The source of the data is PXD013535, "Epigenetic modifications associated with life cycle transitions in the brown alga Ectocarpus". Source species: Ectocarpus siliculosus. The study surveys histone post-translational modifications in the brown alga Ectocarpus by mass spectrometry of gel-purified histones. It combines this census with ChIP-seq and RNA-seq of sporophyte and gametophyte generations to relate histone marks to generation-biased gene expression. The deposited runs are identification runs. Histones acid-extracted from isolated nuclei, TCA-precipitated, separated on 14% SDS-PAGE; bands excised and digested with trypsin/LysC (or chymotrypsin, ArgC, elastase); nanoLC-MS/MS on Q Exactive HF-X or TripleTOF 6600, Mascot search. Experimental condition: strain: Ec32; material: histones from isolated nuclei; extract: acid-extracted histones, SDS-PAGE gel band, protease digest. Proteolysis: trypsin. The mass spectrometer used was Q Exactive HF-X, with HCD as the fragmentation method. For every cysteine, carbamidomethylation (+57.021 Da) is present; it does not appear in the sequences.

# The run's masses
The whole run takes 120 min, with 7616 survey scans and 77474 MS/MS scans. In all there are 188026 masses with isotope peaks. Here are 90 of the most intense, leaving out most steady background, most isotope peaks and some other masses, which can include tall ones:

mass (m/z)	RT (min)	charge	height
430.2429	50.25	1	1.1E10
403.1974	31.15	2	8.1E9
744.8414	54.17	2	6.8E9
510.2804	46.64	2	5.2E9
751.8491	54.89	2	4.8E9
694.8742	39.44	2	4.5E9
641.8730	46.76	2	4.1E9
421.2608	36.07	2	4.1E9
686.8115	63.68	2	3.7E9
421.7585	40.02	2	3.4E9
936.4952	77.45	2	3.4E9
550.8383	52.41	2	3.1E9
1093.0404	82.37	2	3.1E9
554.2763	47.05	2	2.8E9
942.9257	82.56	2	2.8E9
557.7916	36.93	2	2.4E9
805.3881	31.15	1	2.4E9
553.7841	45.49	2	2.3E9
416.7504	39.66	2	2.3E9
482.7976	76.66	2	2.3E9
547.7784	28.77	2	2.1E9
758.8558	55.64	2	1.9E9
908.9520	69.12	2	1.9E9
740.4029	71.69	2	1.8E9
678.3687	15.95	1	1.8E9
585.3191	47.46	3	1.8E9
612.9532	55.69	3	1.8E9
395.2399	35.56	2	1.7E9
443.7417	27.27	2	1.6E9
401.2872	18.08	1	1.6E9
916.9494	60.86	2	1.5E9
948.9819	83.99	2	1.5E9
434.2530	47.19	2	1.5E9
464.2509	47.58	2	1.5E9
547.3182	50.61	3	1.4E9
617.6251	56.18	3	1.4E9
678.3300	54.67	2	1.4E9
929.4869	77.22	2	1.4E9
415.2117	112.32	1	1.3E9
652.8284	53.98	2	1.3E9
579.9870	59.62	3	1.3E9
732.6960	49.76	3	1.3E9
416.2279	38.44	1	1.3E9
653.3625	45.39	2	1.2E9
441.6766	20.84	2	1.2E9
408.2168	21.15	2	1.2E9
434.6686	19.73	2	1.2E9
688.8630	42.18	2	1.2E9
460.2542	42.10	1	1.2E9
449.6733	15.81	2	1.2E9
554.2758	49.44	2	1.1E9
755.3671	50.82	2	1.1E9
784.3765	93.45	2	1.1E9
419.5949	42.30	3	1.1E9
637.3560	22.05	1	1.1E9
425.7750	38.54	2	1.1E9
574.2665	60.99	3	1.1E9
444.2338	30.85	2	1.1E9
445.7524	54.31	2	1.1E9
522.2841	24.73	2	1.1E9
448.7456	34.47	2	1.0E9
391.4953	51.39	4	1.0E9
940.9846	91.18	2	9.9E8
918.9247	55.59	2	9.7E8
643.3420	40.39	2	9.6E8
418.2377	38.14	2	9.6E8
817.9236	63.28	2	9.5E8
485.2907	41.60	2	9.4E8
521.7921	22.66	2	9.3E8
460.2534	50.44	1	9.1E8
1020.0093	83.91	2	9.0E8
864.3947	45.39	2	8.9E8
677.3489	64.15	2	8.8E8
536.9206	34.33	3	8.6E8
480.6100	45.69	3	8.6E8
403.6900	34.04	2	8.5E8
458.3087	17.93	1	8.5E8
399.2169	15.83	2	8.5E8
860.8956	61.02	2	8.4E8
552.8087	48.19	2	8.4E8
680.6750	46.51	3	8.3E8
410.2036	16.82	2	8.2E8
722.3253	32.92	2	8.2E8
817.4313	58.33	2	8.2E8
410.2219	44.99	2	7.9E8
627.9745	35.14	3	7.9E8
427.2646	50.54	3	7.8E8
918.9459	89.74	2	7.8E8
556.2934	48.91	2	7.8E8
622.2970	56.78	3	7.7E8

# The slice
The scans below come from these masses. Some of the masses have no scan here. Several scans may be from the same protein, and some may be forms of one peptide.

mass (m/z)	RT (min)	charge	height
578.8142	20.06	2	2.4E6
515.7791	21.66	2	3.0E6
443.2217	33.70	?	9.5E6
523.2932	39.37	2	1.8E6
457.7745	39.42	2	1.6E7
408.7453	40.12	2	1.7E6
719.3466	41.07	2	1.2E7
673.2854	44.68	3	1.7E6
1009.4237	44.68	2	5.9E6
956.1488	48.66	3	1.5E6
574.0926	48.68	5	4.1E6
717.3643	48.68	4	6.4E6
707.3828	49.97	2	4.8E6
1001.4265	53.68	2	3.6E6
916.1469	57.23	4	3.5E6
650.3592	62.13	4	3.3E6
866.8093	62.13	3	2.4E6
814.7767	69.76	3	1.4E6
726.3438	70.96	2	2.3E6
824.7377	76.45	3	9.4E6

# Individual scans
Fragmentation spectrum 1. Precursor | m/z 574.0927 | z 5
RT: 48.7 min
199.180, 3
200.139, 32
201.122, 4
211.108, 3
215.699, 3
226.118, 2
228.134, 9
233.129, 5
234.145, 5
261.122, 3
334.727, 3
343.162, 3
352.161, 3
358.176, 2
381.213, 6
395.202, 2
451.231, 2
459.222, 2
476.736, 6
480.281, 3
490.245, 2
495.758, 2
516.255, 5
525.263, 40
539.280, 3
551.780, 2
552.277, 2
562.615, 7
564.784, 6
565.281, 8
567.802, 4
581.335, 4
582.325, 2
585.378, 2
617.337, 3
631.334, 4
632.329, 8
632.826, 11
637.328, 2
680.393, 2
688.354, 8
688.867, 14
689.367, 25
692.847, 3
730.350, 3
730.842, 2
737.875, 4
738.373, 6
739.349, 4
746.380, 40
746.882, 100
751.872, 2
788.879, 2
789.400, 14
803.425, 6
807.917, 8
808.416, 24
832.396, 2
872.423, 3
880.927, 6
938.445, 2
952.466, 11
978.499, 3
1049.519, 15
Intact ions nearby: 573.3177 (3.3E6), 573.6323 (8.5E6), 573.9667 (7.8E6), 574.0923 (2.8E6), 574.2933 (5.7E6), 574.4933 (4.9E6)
Likeliest peptide: VDVHLSVNKNPSVSDNHNTEVTVFSK (fairly confident, 90%)
Identified fragments: 226.118 = b4++; 234.145 = y2; 381.213 = y3; 451.231 = b4; 480.281 = y4; 581.335 = y5; 637.328 = b12-NH3++; 680.393 = y6; 730.350 = y13-H2O++; 730.842 = y13-NH3++; 739.349 = y13++; 788.879 = y14++; 832.396 = y15++; 872.423 = y16-NH3++; 880.927 = y16++

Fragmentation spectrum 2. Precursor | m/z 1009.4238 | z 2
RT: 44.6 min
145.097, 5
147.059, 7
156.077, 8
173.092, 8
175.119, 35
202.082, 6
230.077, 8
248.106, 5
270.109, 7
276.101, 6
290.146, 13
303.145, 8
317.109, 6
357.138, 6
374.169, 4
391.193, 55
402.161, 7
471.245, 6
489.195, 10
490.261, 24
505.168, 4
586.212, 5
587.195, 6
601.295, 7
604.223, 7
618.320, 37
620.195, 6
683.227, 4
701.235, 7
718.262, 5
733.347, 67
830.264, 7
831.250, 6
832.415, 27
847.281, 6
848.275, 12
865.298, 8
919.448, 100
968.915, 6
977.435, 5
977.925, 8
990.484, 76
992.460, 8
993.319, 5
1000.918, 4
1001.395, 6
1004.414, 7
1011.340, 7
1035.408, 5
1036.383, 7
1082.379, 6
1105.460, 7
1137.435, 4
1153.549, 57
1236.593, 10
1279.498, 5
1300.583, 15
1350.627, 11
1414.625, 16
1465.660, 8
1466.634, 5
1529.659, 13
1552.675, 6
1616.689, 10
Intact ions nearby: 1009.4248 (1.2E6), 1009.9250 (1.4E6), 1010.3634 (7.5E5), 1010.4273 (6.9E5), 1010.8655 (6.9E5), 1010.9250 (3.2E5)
Likeliest peptide: ATDNSDNM(+15.99)YASVDQVTDR (confident, 99%)
Identified fragments: 145.097 = a2; 173.092 = b2; 175.119 = y1; 202.082 = internal NS; 230.077 = internal DN; 270.109 = b3-H2O; 290.146 = y2; 317.109 = internal DNS; 374.169 = y3-NH3; 391.193 = y3; 402.161 = b4; 489.195 = b5; 490.261 = y4; 586.212 = b6-H2O; 587.195 = b6-NH3; 601.295 = y5-NH3; 604.223 = b6; 618.320 = y5; 701.235 = b7-NH3; 718.262 = b7; 733.347 = y6; 832.415 = y7; 847.281 = b8-H2O; 848.275 = b8-NH3; 865.298 = b8; 919.448 = y8; 990.484 = y9; 1000.918 = p-NH3++; 1011.340 = b9-NH3; 1035.408 = b10-CH4SO; 1082.379 = b10-NH3; 1153.549 = y10; 1300.583 = y11; 1350.627 = y12-CH4SO; 1414.625 = y12; 1465.660 = y13-CH4SO; 1529.659 = y13; 1616.689 = y14

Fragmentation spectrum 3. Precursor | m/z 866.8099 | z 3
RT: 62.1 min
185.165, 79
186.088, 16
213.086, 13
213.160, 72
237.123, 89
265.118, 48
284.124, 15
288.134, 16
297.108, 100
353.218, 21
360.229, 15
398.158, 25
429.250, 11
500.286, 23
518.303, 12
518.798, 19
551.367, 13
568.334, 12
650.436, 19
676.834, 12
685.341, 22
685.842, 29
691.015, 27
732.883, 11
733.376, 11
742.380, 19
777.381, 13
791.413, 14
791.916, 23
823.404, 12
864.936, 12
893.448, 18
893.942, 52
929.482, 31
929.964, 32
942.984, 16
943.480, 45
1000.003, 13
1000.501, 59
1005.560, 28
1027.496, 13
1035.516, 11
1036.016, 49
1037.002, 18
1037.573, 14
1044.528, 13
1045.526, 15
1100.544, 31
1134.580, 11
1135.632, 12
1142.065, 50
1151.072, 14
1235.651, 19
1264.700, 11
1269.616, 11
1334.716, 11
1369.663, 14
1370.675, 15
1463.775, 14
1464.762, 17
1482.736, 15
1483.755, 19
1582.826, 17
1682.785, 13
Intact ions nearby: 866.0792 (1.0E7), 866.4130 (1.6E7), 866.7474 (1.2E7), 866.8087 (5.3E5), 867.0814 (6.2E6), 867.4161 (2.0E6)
Likeliest peptide: RAPIIVTGNNVEVTEPLKEYVEK (fairly confident, 90%)
Identified fragments: 518.798 = b10++; 551.367 = b5; 568.334 = b11++; 650.436 = b6; 1005.560 = y8; 1235.651 = y10; 1264.700 = b12; 1334.716 = y11; 1463.775 = y12

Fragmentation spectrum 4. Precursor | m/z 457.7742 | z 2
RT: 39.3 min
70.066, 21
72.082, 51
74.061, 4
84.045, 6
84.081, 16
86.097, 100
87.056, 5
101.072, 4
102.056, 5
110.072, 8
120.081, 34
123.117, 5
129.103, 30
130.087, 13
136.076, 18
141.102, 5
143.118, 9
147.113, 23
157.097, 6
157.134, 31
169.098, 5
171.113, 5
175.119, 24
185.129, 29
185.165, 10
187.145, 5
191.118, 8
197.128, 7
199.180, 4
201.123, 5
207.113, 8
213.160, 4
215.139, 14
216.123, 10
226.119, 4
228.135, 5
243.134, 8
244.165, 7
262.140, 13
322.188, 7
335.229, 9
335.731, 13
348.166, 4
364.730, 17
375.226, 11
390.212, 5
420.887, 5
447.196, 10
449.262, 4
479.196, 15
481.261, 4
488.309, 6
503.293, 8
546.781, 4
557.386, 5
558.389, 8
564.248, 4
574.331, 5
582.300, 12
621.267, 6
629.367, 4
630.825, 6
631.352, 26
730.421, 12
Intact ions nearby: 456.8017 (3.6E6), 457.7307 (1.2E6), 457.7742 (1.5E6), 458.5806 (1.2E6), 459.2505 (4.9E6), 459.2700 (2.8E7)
Likeliest peptide: ALVGALSQR (confident, 99%)
Identified fragments: 72.082 = imm V; 84.045 = imm Q-NH3; 86.097 = imm L/I; 101.072 = imm Q; 157.134 = a2; 175.119 = y1; 185.129 = b2; 228.135 = internal VGA; 390.212 = y3; 449.262 = p-NH3++; 503.293 = y4; 574.331 = y5; 631.352 = y6; 730.421 = y7

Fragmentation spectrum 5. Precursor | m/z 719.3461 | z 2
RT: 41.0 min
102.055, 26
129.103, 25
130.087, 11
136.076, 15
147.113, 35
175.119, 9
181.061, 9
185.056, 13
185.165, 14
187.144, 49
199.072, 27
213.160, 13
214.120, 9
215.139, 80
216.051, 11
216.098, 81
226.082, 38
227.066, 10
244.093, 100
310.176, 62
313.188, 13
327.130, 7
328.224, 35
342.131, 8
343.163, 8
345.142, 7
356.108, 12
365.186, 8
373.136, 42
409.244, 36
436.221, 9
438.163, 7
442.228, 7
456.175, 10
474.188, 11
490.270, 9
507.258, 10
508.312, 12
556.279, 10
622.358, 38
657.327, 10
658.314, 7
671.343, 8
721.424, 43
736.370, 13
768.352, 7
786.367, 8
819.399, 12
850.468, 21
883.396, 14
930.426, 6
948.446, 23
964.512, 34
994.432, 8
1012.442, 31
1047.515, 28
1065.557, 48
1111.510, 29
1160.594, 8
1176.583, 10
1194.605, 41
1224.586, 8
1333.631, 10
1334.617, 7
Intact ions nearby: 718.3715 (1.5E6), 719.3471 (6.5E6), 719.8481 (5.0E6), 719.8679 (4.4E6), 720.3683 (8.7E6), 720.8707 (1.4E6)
Likeliest peptide: NEETNEVNVVYK (confident, 99%)
Identified fragments: 102.055 = imm E; 129.103 = y1-H2O; 130.087 = y1-NH3; 136.076 = imm Y; 147.113 = y1; 214.120 = internal VN; 216.098 = a2; 226.082 = b2-H2O; 227.066 = b2-NH3; 244.093 = b2; 310.176 = y2; 313.188 = internal VNV; 343.163 = internal NEV; 345.142 = a3; 356.108 = b3-NH3; 373.136 = b3; 409.244 = y3; 442.228 = internal EVNV; 456.175 = b4-H2O; 474.188 = b4; 508.312 = y4; 622.358 = y5; 721.424 = y6; 850.468 = y7; 964.512 = y8; 1065.557 = y9; 1176.583 = y10-H2O; 1194.605 = y10
Likely co-fragmented peptide: TLIVEM(+15.99)TQAAM(+15.99)AK, charge 2, m/z 719.87; its peaks: 215.139 = b2; 328.224 = b3; 365.186 = y3; 436.221 = y4; 507.258 = y5; 736.370 = y7; 883.396 = y8; 1012.442 = y9; 1111.510 = y10

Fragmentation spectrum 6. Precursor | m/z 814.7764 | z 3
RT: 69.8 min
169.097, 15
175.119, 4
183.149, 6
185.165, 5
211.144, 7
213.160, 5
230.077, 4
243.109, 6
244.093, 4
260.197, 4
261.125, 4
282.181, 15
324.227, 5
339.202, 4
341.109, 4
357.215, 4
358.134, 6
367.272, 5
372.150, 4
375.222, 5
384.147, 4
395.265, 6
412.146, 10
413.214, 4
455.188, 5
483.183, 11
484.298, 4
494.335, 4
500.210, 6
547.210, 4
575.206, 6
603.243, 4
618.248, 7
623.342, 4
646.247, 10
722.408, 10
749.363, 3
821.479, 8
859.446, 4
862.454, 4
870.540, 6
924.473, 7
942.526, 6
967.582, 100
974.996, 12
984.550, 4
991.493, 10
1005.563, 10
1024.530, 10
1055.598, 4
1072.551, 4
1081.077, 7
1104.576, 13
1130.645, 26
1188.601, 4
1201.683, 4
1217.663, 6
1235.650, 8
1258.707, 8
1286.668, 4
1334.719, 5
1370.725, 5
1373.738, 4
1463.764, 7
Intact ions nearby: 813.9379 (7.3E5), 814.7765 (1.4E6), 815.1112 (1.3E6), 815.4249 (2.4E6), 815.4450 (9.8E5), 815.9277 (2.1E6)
Relative to scan 3, the neutral mass is about 156.10 Da lighter. The peaks in common include that scan's y8, y10, y11 and y12. Moved by the same mass: scan 3's b5 to 395.265 (b4 here), b6 to 494.335 (b5 here).
Likeliest peptide: APIIVTGNNVEVTEPLKEYVEK (fairly confident, 90%)
Identified fragments: 169.097 = b2; 282.181 = b3; 324.227 = internal PII; 357.215 = y3-H2O; 367.272 = a4; 375.222 = y3; 395.265 = b4; 494.335 = b5; 924.473 = y16++; 974.996 = y17++; 1005.563 = y8; 1024.530 = y18++; 1072.551 = y19-NH3++; 1081.077 = y19++; 1235.650 = y10; 1334.719 = y11; 1463.764 = y12

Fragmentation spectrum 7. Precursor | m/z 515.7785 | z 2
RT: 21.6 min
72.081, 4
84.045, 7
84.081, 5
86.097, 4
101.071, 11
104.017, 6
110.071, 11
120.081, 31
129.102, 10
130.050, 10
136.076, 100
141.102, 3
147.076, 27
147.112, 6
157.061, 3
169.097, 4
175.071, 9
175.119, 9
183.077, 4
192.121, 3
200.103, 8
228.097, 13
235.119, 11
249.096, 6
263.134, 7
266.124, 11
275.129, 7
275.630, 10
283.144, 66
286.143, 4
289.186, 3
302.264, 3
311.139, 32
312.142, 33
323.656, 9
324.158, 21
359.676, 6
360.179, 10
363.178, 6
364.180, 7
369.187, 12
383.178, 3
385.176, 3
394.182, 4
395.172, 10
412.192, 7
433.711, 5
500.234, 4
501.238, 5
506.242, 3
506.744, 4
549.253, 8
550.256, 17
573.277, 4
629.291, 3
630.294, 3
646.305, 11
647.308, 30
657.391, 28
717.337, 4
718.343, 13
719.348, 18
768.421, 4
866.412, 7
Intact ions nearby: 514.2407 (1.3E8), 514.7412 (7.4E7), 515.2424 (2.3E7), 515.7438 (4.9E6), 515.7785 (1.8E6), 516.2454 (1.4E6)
Likeliest peptide: SSAQPATVAAK (tentative, 55%)
Identified fragments: 72.081 = imm V; 84.045 = imm Q-NH3; 84.081 = imm K-NH3; 101.071 = imm Q; 129.102 = y1-H2O; 147.076 = a2; 147.112 = y1; 157.061 = b2-H2O; 175.071 = b2; 228.097 = b3-H2O; 289.186 = y3; 657.391 = y7; 768.421 = y8-NH3

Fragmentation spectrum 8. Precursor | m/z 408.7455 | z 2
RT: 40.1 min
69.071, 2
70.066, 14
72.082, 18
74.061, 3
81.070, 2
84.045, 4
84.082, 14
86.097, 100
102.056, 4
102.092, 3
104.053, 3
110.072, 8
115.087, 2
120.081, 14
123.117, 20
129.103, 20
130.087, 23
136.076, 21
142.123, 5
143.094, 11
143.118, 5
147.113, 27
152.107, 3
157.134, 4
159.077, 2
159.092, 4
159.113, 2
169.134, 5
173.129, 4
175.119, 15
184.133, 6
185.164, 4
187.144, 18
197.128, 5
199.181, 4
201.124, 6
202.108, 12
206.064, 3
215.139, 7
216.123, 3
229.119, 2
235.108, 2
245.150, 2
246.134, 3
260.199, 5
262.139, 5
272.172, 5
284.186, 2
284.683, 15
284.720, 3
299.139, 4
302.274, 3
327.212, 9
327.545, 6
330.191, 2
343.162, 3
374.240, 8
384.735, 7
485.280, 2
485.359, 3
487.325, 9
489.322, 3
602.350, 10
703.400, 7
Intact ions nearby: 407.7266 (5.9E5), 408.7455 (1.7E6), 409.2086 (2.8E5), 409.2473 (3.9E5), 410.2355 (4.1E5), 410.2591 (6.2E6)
Likeliest peptide: LTDIGGLK (confident, 99%)
Identified fragments: 74.061 = imm T; 84.082 = imm K-NH3; 86.097 = imm L/I; 129.103 = y1-H2O; 130.087 = y1-NH3; 147.113 = y1; 187.144 = a2; 197.128 = b2-H2O; 215.139 = b2; 260.199 = y2; 343.162 = internal DIGG; 374.240 = y4; 487.325 = y5; 602.350 = y6; 703.400 = y7

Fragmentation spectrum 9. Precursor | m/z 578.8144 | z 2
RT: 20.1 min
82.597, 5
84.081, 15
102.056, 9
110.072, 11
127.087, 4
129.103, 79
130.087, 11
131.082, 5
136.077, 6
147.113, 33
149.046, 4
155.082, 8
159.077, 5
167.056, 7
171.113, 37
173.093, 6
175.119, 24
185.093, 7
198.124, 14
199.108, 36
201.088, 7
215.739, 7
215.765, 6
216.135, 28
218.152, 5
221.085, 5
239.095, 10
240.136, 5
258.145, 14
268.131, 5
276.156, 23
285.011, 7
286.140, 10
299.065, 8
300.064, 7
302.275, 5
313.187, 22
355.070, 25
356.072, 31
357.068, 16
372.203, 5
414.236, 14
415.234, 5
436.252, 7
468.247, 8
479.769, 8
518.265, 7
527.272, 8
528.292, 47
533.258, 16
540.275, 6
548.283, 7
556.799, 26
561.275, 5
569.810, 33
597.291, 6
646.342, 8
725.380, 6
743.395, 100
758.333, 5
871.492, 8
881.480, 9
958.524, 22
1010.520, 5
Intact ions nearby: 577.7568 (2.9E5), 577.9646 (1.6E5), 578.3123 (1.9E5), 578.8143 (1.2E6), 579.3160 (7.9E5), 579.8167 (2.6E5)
Likeliest peptide: TPSKPIGAEEK (confident, 99%)
Identified fragments: 84.081 = imm K-NH3; 102.056 = imm E; 129.103 = y1-H2O; 130.087 = y1-NH3; 147.113 = y1; 171.113 = a2; 173.093 = internal AE-CO; 185.093 = internal PS; 198.124 = internal SK-H2O; 199.108 = b2; 201.088 = internal AE; 216.135 = internal SK; 258.145 = a3; 268.131 = b3-H2O; 276.156 = y2; 286.140 = b3; 313.187 = internal PSK; 372.203 = y7++; 414.236 = b4; 436.252 = y8++; 468.247 = internal PIGAE; 479.769 = y9++; 528.292 = y10++; 533.258 = y5; 569.810 = p-H2O++; 597.291 = internal PIGAEE; 646.342 = y6; 725.380 = y7-H2O; 743.395 = y7; 871.492 = y8; 881.480 = b9; 958.524 = y9; 1010.520 = b10

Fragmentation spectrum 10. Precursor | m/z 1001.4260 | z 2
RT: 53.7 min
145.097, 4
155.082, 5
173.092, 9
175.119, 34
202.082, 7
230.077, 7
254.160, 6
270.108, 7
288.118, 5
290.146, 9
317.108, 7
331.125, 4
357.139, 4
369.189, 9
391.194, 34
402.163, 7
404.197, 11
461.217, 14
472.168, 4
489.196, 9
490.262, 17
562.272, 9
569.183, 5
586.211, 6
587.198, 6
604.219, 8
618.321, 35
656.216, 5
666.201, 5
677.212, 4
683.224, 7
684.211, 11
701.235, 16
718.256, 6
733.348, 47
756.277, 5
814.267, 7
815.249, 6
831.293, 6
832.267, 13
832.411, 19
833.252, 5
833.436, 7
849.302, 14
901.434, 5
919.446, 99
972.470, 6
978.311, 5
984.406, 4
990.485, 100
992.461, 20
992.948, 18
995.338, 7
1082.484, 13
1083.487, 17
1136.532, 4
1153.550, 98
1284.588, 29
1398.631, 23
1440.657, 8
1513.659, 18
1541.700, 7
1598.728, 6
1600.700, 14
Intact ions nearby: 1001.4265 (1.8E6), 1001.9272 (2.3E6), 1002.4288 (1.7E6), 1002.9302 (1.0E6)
Relative to scan 2, the neutral mass is about 16.00 Da lighter. The peaks in common include that scan's y3, y4, y5, y6, y7, y8, y9 and y10. Moved by the same mass: that scan's b8 to 849.302, y11 to 1284.588, y12 to 1398.631, y13 to 1513.659, y14 to 1600.700.
Likeliest peptide: ATDNSDNMYASVDQVTDR (confident, 99%)
Identified fragments: 145.097 = a2; 155.082 = b2-H2O; 173.092 = b2; 175.119 = y1; 202.082 = internal NS; 230.077 = internal DN; 270.108 = b3-H2O; 288.118 = b3; 290.146 = y2; 317.108 = internal DNS; 331.125 = internal TDN; 391.194 = y3; 402.163 = b4; 472.168 = b5-NH3; 489.196 = b5; 490.262 = y4; 586.211 = b6-H2O; 587.198 = b6-NH3; 604.219 = b6; 618.321 = y5; 701.235 = b7-NH3; 733.348 = y6; 831.293 = b8-H2O; 832.411 = y7; 849.302 = b8; 901.434 = y8-H2O; 919.446 = y8; 972.470 = y9-H2O; 990.485 = y9; 995.338 = b9-NH3; 1136.532 = y10-NH3; 1153.550 = y10; 1284.588 = y11; 1398.631 = y12; 1513.659 = y13; 1600.700 = y14

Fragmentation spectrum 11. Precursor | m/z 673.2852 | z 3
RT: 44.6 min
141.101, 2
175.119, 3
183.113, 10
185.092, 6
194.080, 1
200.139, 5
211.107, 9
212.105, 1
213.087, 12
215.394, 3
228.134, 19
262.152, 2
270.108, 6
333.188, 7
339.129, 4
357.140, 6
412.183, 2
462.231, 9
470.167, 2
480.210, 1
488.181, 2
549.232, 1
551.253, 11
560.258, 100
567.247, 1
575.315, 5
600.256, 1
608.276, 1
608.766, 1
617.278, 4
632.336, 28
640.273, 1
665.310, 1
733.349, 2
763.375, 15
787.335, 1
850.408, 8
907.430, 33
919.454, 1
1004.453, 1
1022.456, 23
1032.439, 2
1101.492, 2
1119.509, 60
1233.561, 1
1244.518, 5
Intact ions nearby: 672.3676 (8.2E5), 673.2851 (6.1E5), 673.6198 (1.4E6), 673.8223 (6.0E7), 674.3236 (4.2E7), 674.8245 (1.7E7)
Same neutral mass as scan 2, at another charge and at about the same time. The peaks in common include that scan's y1, y6 and y8.
Likeliest peptide: ATDNSDNM(+15.99)YASVDQVTDR (tentative, 60%)
Identified fragments: 175.119 = y1; 270.108 = b3-H2O; 733.349 = y6; 919.454 = y8
Likely co-fragmented peptide: LNPDGSMGLEASR, charge 2, m/z 673.82; its peaks: 228.134 = b2; 262.152 = y2; 333.188 = y3; 462.231 = y4; 575.315 = y5; 632.336 = y6; 763.375 = y7; 850.408 = y8; 907.430 = y9; 1022.456 = y10; 1119.509 = y11; 1233.561 = y12

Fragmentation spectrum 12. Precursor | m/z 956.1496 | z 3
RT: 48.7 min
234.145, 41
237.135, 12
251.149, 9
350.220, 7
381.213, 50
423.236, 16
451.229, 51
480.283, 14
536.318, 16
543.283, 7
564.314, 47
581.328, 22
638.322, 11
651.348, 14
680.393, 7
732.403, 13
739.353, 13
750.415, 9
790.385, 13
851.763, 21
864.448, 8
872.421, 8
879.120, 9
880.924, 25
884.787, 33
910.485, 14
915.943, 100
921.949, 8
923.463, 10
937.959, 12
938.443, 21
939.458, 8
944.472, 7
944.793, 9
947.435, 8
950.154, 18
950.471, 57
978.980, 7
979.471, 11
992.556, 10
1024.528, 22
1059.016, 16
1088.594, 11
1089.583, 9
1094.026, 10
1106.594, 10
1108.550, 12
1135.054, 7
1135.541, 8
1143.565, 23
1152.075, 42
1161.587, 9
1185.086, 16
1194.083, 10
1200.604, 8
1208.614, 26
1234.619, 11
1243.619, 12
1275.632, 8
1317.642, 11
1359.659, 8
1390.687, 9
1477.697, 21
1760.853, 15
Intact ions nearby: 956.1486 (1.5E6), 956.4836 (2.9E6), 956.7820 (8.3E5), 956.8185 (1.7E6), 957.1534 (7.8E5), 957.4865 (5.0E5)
Same neutral mass as scan 1, in a different charge state and at about the same time. The peaks in common include scan 1's b4, y2, y3, y4, y5, y6, y13++ and y16++.
Likeliest peptide: VDVHLSVNKNPSVSDNHNTEVTVFSK (confident, 99%)
Identified fragments: 234.145 = y2; 237.135 = internal VH; 251.149 = internal HL; 350.220 = internal VHL; 381.213 = y3; 423.236 = a4; 451.229 = b4; 480.283 = y4; 536.318 = a5; 564.314 = b5; 581.328 = y5; 638.322 = y11++; 651.348 = b6; 680.393 = y6; 732.403 = b7-H2O; 739.353 = y13++; 750.415 = b7; 851.763 = y23+++; 864.448 = b8; 872.421 = y16-NH3++; 880.924 = y16++; 884.787 = y24+++; 910.485 = y8; 921.949 = b17++; 937.959 = y17++; 950.154 = p-H2O+++; 950.471 = p-NH3+++; 978.980 = b18++; 992.556 = b9; 1024.528 = y9; 1059.016 = y19++; 1088.594 = b10-H2O; 1089.583 = b10-NH3; 1094.026 = b20++; 1106.594 = b10; 1108.550 = y20++; 1135.054 = b21-NH3++; 1143.565 = b21++; 1152.075 = y21++; 1161.587 = y10; 1185.086 = b22-H2O++; 1194.083 = b22++; 1208.614 = y22++; 1234.619 = b23-H2O++; 1243.619 = b23++; 1275.632 = y11; 1477.697 = y13; 1760.853 = y16

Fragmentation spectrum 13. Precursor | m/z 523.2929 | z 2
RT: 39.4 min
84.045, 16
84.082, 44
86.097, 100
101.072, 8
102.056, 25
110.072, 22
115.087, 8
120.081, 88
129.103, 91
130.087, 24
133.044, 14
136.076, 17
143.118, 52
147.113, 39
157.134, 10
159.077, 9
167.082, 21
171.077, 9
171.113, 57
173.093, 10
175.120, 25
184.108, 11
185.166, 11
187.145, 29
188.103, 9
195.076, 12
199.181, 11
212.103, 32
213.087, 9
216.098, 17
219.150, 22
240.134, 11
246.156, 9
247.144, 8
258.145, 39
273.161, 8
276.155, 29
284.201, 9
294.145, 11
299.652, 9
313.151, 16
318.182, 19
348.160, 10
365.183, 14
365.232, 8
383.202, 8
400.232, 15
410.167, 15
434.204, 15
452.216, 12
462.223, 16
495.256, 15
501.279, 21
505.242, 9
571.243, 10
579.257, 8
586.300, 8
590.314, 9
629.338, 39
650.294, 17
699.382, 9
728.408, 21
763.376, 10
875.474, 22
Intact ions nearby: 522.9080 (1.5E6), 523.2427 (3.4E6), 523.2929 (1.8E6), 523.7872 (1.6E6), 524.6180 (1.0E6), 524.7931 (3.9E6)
Likeliest peptide: VAFVQTPQR (confident, 99%)
Identified fragments: 84.045 = imm Q-NH3; 101.072 = imm Q; 120.081 = imm F; 143.118 = a2; 171.113 = b2; 175.120 = y1; 318.182 = b3; 383.202 = y3-NH3; 400.232 = y3; 501.279 = y4; 629.338 = y5; 728.408 = y6; 875.474 = y7

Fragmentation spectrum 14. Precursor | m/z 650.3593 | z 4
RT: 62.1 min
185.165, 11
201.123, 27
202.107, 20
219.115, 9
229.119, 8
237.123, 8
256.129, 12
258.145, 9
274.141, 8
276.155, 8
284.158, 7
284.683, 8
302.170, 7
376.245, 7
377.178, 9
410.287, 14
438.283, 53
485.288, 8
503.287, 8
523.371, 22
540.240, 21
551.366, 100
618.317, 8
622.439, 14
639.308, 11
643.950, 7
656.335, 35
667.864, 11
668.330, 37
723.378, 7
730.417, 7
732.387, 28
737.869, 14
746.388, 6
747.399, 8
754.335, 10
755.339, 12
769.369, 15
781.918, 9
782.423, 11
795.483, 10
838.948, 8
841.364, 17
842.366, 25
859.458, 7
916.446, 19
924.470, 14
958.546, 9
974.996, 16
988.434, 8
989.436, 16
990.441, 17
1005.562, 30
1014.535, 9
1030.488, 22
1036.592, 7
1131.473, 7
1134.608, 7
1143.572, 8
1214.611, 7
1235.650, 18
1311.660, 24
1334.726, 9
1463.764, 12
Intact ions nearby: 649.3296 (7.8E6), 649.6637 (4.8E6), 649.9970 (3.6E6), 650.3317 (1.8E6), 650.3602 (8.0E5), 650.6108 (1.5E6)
The same neutral mass as scan 3, at another charge and at about the same time. Shared peaks include that scan's b5, y8, y10, y11 and y12.
Likeliest peptide: RAPIIVTGNNVEVTEPLKEYVEK (confident, 99%)
Identified fragments: 258.145 = y2-H2O; 276.155 = y2; 376.245 = b7++; 410.287 = a4; 438.283 = b4; 503.287 = y8++; 523.371 = a5; 551.366 = b5; 667.864 = y11++; 723.378 = y12-H2O++; 730.417 = internal PLKEYV; 732.387 = y12++; 781.918 = y13++; 782.423 = y13++ M+1; 838.948 = y14++; 924.470 = y16++; 974.996 = y17++; 1005.562 = y8; 1036.592 = b10; 1134.608 = y9; 1235.650 = y10; 1334.726 = y11; 1463.764 = y12
Likely co-fragmented peptide: VLKPGGELYFSDVYSDR, charge 3, m/z 649.00; its peaks: 377.178 = y3; 540.240 = y4; 639.308 = y5; 754.335 = y6; 841.364 = y7; 988.434 = y8

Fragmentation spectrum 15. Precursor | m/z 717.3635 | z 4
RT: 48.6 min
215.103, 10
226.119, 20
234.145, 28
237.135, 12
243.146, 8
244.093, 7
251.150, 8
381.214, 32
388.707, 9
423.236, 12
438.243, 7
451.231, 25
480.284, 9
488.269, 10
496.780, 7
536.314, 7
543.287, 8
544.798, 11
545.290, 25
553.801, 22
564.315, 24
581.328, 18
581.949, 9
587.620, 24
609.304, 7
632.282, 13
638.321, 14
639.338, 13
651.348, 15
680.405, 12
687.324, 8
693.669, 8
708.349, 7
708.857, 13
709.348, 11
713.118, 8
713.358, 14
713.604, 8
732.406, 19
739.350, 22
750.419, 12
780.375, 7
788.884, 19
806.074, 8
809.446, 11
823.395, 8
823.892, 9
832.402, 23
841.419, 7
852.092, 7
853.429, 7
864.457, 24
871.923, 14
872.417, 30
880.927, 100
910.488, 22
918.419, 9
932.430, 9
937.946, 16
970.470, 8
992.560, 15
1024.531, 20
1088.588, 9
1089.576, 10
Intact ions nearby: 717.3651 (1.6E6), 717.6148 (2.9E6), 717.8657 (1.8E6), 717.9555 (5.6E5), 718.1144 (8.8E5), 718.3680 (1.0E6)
Same neutral mass as scan 12, at another charge and at about the same time. The peaks in common include scan 12's y5, y6, y8, y9, y11++, y13++, y16++ and y17++.
Likeliest peptide: VDVHLSVNKNPSVSDNHNTEVTVFSK (confident, 99%)
Identified fragments: 215.103 = b2; 226.119 = b4++; 234.145 = y2; 237.135 = internal VH; 243.146 = internal NK; 251.150 = internal HL; 381.214 = y3; 423.236 = a4; 451.231 = b4; 480.284 = y4; 488.269 = b9-NH3++; 496.780 = b9++; 544.798 = b10-H2O++; 545.290 = b10-NH3++; 553.801 = b10++; 564.315 = b5; 581.328 = y5; 587.620 = y16+++; 638.321 = y11++; 651.348 = b6; 680.405 = y6; 687.324 = y12-NH3++; 732.406 = b7-H2O; 739.350 = y13++; 750.419 = b7; 780.375 = y14-NH3++; 788.884 = y14++; 806.074 = y22+++; 809.446 = y7; 823.395 = y15-H2O++; 823.892 = y15-NH3++; 832.402 = y15++; 853.429 = b16++; 864.457 = b8; 871.923 = y16-H2O++; 872.417 = y16-NH3++; 880.927 = y16++; 910.488 = y8; 937.946 = y17++; 970.470 = b18-NH3++; 992.560 = b9; 1024.531 = y9; 1088.588 = b10-H2O; 1089.576 = b10-NH3

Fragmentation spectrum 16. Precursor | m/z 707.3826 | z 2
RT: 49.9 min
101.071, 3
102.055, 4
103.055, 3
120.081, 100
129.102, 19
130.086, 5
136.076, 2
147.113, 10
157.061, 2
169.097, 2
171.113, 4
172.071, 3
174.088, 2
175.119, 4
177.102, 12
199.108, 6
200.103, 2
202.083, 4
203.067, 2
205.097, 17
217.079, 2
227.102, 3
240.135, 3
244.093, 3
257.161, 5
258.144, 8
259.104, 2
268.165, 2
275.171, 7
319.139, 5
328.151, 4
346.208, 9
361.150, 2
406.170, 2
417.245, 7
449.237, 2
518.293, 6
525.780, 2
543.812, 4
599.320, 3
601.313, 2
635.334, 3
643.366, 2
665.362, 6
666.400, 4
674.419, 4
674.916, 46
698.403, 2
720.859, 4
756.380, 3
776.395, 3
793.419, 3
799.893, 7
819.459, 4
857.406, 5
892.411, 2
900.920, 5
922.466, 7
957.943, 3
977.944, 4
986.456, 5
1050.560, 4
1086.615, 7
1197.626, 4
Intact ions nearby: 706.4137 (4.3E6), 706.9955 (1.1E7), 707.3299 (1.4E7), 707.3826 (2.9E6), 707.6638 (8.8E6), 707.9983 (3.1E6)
Likeliest peptide: TPEPAVIASVGSTGK (fairly confident, 90%)
Identified fragments: 102.055 = imm E; 129.102 = y1-H2O; 130.086 = y1-NH3; 147.113 = y1; 171.113 = a2; 199.108 = b2; 328.151 = b3; 449.237 = y5; 543.812 = y12++; 635.334 = y7; 819.459 = y9; 1086.615 = y12

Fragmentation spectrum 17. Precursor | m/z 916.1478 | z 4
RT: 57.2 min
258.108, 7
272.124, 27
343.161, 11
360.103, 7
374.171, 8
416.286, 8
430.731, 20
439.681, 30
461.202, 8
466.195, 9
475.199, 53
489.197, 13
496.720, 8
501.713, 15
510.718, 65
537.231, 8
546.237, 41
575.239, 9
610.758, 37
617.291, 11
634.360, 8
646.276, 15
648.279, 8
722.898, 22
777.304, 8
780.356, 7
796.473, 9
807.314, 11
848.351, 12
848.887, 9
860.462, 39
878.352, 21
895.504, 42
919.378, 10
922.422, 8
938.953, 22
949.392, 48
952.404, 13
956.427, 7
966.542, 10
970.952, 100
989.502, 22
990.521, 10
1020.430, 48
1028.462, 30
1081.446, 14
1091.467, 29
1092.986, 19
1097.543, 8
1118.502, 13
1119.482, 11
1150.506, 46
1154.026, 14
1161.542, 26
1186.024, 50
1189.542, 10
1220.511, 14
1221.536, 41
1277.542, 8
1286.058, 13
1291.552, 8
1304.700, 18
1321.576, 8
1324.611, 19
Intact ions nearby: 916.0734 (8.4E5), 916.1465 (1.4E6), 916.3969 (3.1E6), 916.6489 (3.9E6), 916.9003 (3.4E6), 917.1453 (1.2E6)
Likeliest peptide: TAEKDM(+15.99)DAAAAEAADEDPFEDKYGDEPEAM(+15.99)AVVK (confident, 99%)
Identified fragments: 258.108 = internal DAA; 272.124 = internal AAE; 343.161 = internal AAAE; 360.103 = internal DED; 374.171 = internal PFE; 416.286 = y4; 430.731 = y8++; 439.681 = b8++; 466.195 = b9-H2O++; 475.199 = b9++; 489.197 = internal EDPF; 501.713 = b10-H2O++; 510.718 = b10++; 537.231 = b11-H2O++; 546.237 = b11++; 610.758 = b12++; 617.291 = internal PFEDK; 634.360 = y6; 646.276 = b13++; 780.356 = internal PFEDKY; 807.314 = b7; 848.887 = y15++; 860.462 = y8; 878.352 = b8; 922.422 = y16++; 938.953 = y17-CH4SO++; 949.392 = b9; 956.427 = b10-CH4SO; 970.952 = y17++; 989.502 = y9; 1020.430 = b10; 1028.462 = y18++; 1091.467 = b11; 1092.986 = y19++; 1097.543 = y11-CH4SO; 1118.502 = y20-CH4SO++; 1150.506 = y20++; 1161.542 = y11; 1186.024 = y21++; 1189.542 = y22-CH4SO++; 1220.511 = b12; 1221.536 = y22++; 1277.542 = y23-NH3++; 1286.058 = y23++; 1291.552 = b13; 1321.576 = y24++; 1324.611 = y12

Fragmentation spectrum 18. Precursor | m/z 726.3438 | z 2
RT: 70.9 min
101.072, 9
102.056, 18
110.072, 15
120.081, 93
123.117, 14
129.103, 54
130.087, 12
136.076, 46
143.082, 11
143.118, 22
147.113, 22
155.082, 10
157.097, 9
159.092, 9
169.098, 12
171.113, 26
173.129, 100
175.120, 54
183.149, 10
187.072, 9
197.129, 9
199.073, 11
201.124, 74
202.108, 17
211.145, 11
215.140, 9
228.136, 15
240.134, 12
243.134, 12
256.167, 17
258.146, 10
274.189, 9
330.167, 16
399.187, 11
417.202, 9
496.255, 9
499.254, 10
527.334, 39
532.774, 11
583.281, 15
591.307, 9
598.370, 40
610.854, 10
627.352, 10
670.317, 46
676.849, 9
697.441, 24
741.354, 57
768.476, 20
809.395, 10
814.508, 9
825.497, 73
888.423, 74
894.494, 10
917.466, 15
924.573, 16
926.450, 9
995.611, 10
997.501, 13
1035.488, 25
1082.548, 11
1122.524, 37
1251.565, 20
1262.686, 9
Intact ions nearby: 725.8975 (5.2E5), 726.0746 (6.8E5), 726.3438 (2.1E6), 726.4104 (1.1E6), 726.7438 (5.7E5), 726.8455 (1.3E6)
Likeliest peptide: SLESFFASSASYR (confident, 99%)
Identified fragments: 102.056 = imm E; 120.081 = imm F; 136.076 = imm Y; 173.129 = a2; 175.120 = y1; 201.124 = b2; 215.140 = internal LE-CO; 243.134 = internal LE; 330.167 = b3; 399.187 = b4-H2O; 417.202 = b4; 496.255 = y4; 583.281 = y5; 670.317 = y6; 741.354 = y7; 888.423 = y8; 1035.488 = y9; 1122.524 = y10; 1251.565 = y11
Likely co-fragmented peptide: AALPAEQQTTAVAVGAVAPAIAR, charge 3, m/z 726.07; its peaks: 143.082 = b2; 256.167 = b3; 527.334 = y5; 598.370 = y6; 697.441 = y7; 768.476 = y8; 825.497 = y9; 1082.548 = b11

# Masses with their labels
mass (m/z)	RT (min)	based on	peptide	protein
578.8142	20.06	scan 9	TPSKPIGAEEK	RNA binding protein (ISS) (D7G018)
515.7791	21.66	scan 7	SSAQPATVAAK (uncertain)	RNA binding protein (ISS) (D7G018), if the peptide is right
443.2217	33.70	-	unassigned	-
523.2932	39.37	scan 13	VAFVQTPQR	Cellulose synthase (UDP-forming), family GT2 (D7FSC3)
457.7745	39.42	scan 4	ALVGALSQR	Cellulose synthase (UDP-forming), family GT2 (D7FSC3)
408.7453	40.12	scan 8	LTDIGGLK	Hsp
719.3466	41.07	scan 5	NEETNEVNVVYK	rps22
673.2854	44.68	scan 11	ATDNSDNM(+15.99)YASVDQVTDR (uncertain)	rps22, if the peptide is right
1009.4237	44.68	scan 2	ATDNSDNM(+15.99)YASVDQVTDR	rps22
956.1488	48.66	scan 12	VDVHLSVNKNPSVSDNHNTEVTVFSK	rps22
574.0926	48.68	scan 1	VDVHLSVNKNPSVSDNHNTEVTVFSK	rps22
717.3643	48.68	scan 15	VDVHLSVNKNPSVSDNHNTEVTVFSK	rps22
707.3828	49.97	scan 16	TPEPAVIASVGSTGK	RNA binding protein (ISS) (D7G018)
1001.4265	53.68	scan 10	ATDNSDNMYASVDQVTDR	rps22
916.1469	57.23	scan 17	TAEKDM(+15.99)DAAAAEAADEDPFEDKYGDEPEAM(+15.99)AVVK	rps22
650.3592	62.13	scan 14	RAPIIVTGNNVEVTEPLKEYVEK	rps22
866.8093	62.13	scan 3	RAPIIVTGNNVEVTEPLKEYVEK	rps22
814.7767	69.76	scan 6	APIIVTGNNVEVTEPLKEYVEK	rps22
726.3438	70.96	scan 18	SLESFFASSASYR	Hsp
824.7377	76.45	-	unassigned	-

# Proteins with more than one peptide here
- Scans 1, 2, 3, 5, 6, 10, 12, 14, 15 and 17: 6 peptides of Ribosomal protein rpS22, plastidal (rps22, D8LG85). These scans cover residues 65-87, 103-128, 134-151, 180-213 and 243-254 of its 269 residues. Scan 11 may belong here too.
- Scans 4 and 13: 2 peptides of Cellulose synthase (UDP-forming), family GT2 (Esi_0231_0017, D7FSC3). These scans cover residues 374-382 and 660-668 of its 1016 residues.
- Scans 8 and 18: 2 peptides of Heat shock protein 70-putative (Hsp, D7FSN9). These scans cover residues 271-283 and 524-531 of its 611 residues.
- Scans 9 and 16: 2 peptides of RNA binding protein (ISS) (Esi_0039_0141, D7G018). These scans cover residues 319-329 and 359-373 of its 419 residues. Scan 7 may belong here too.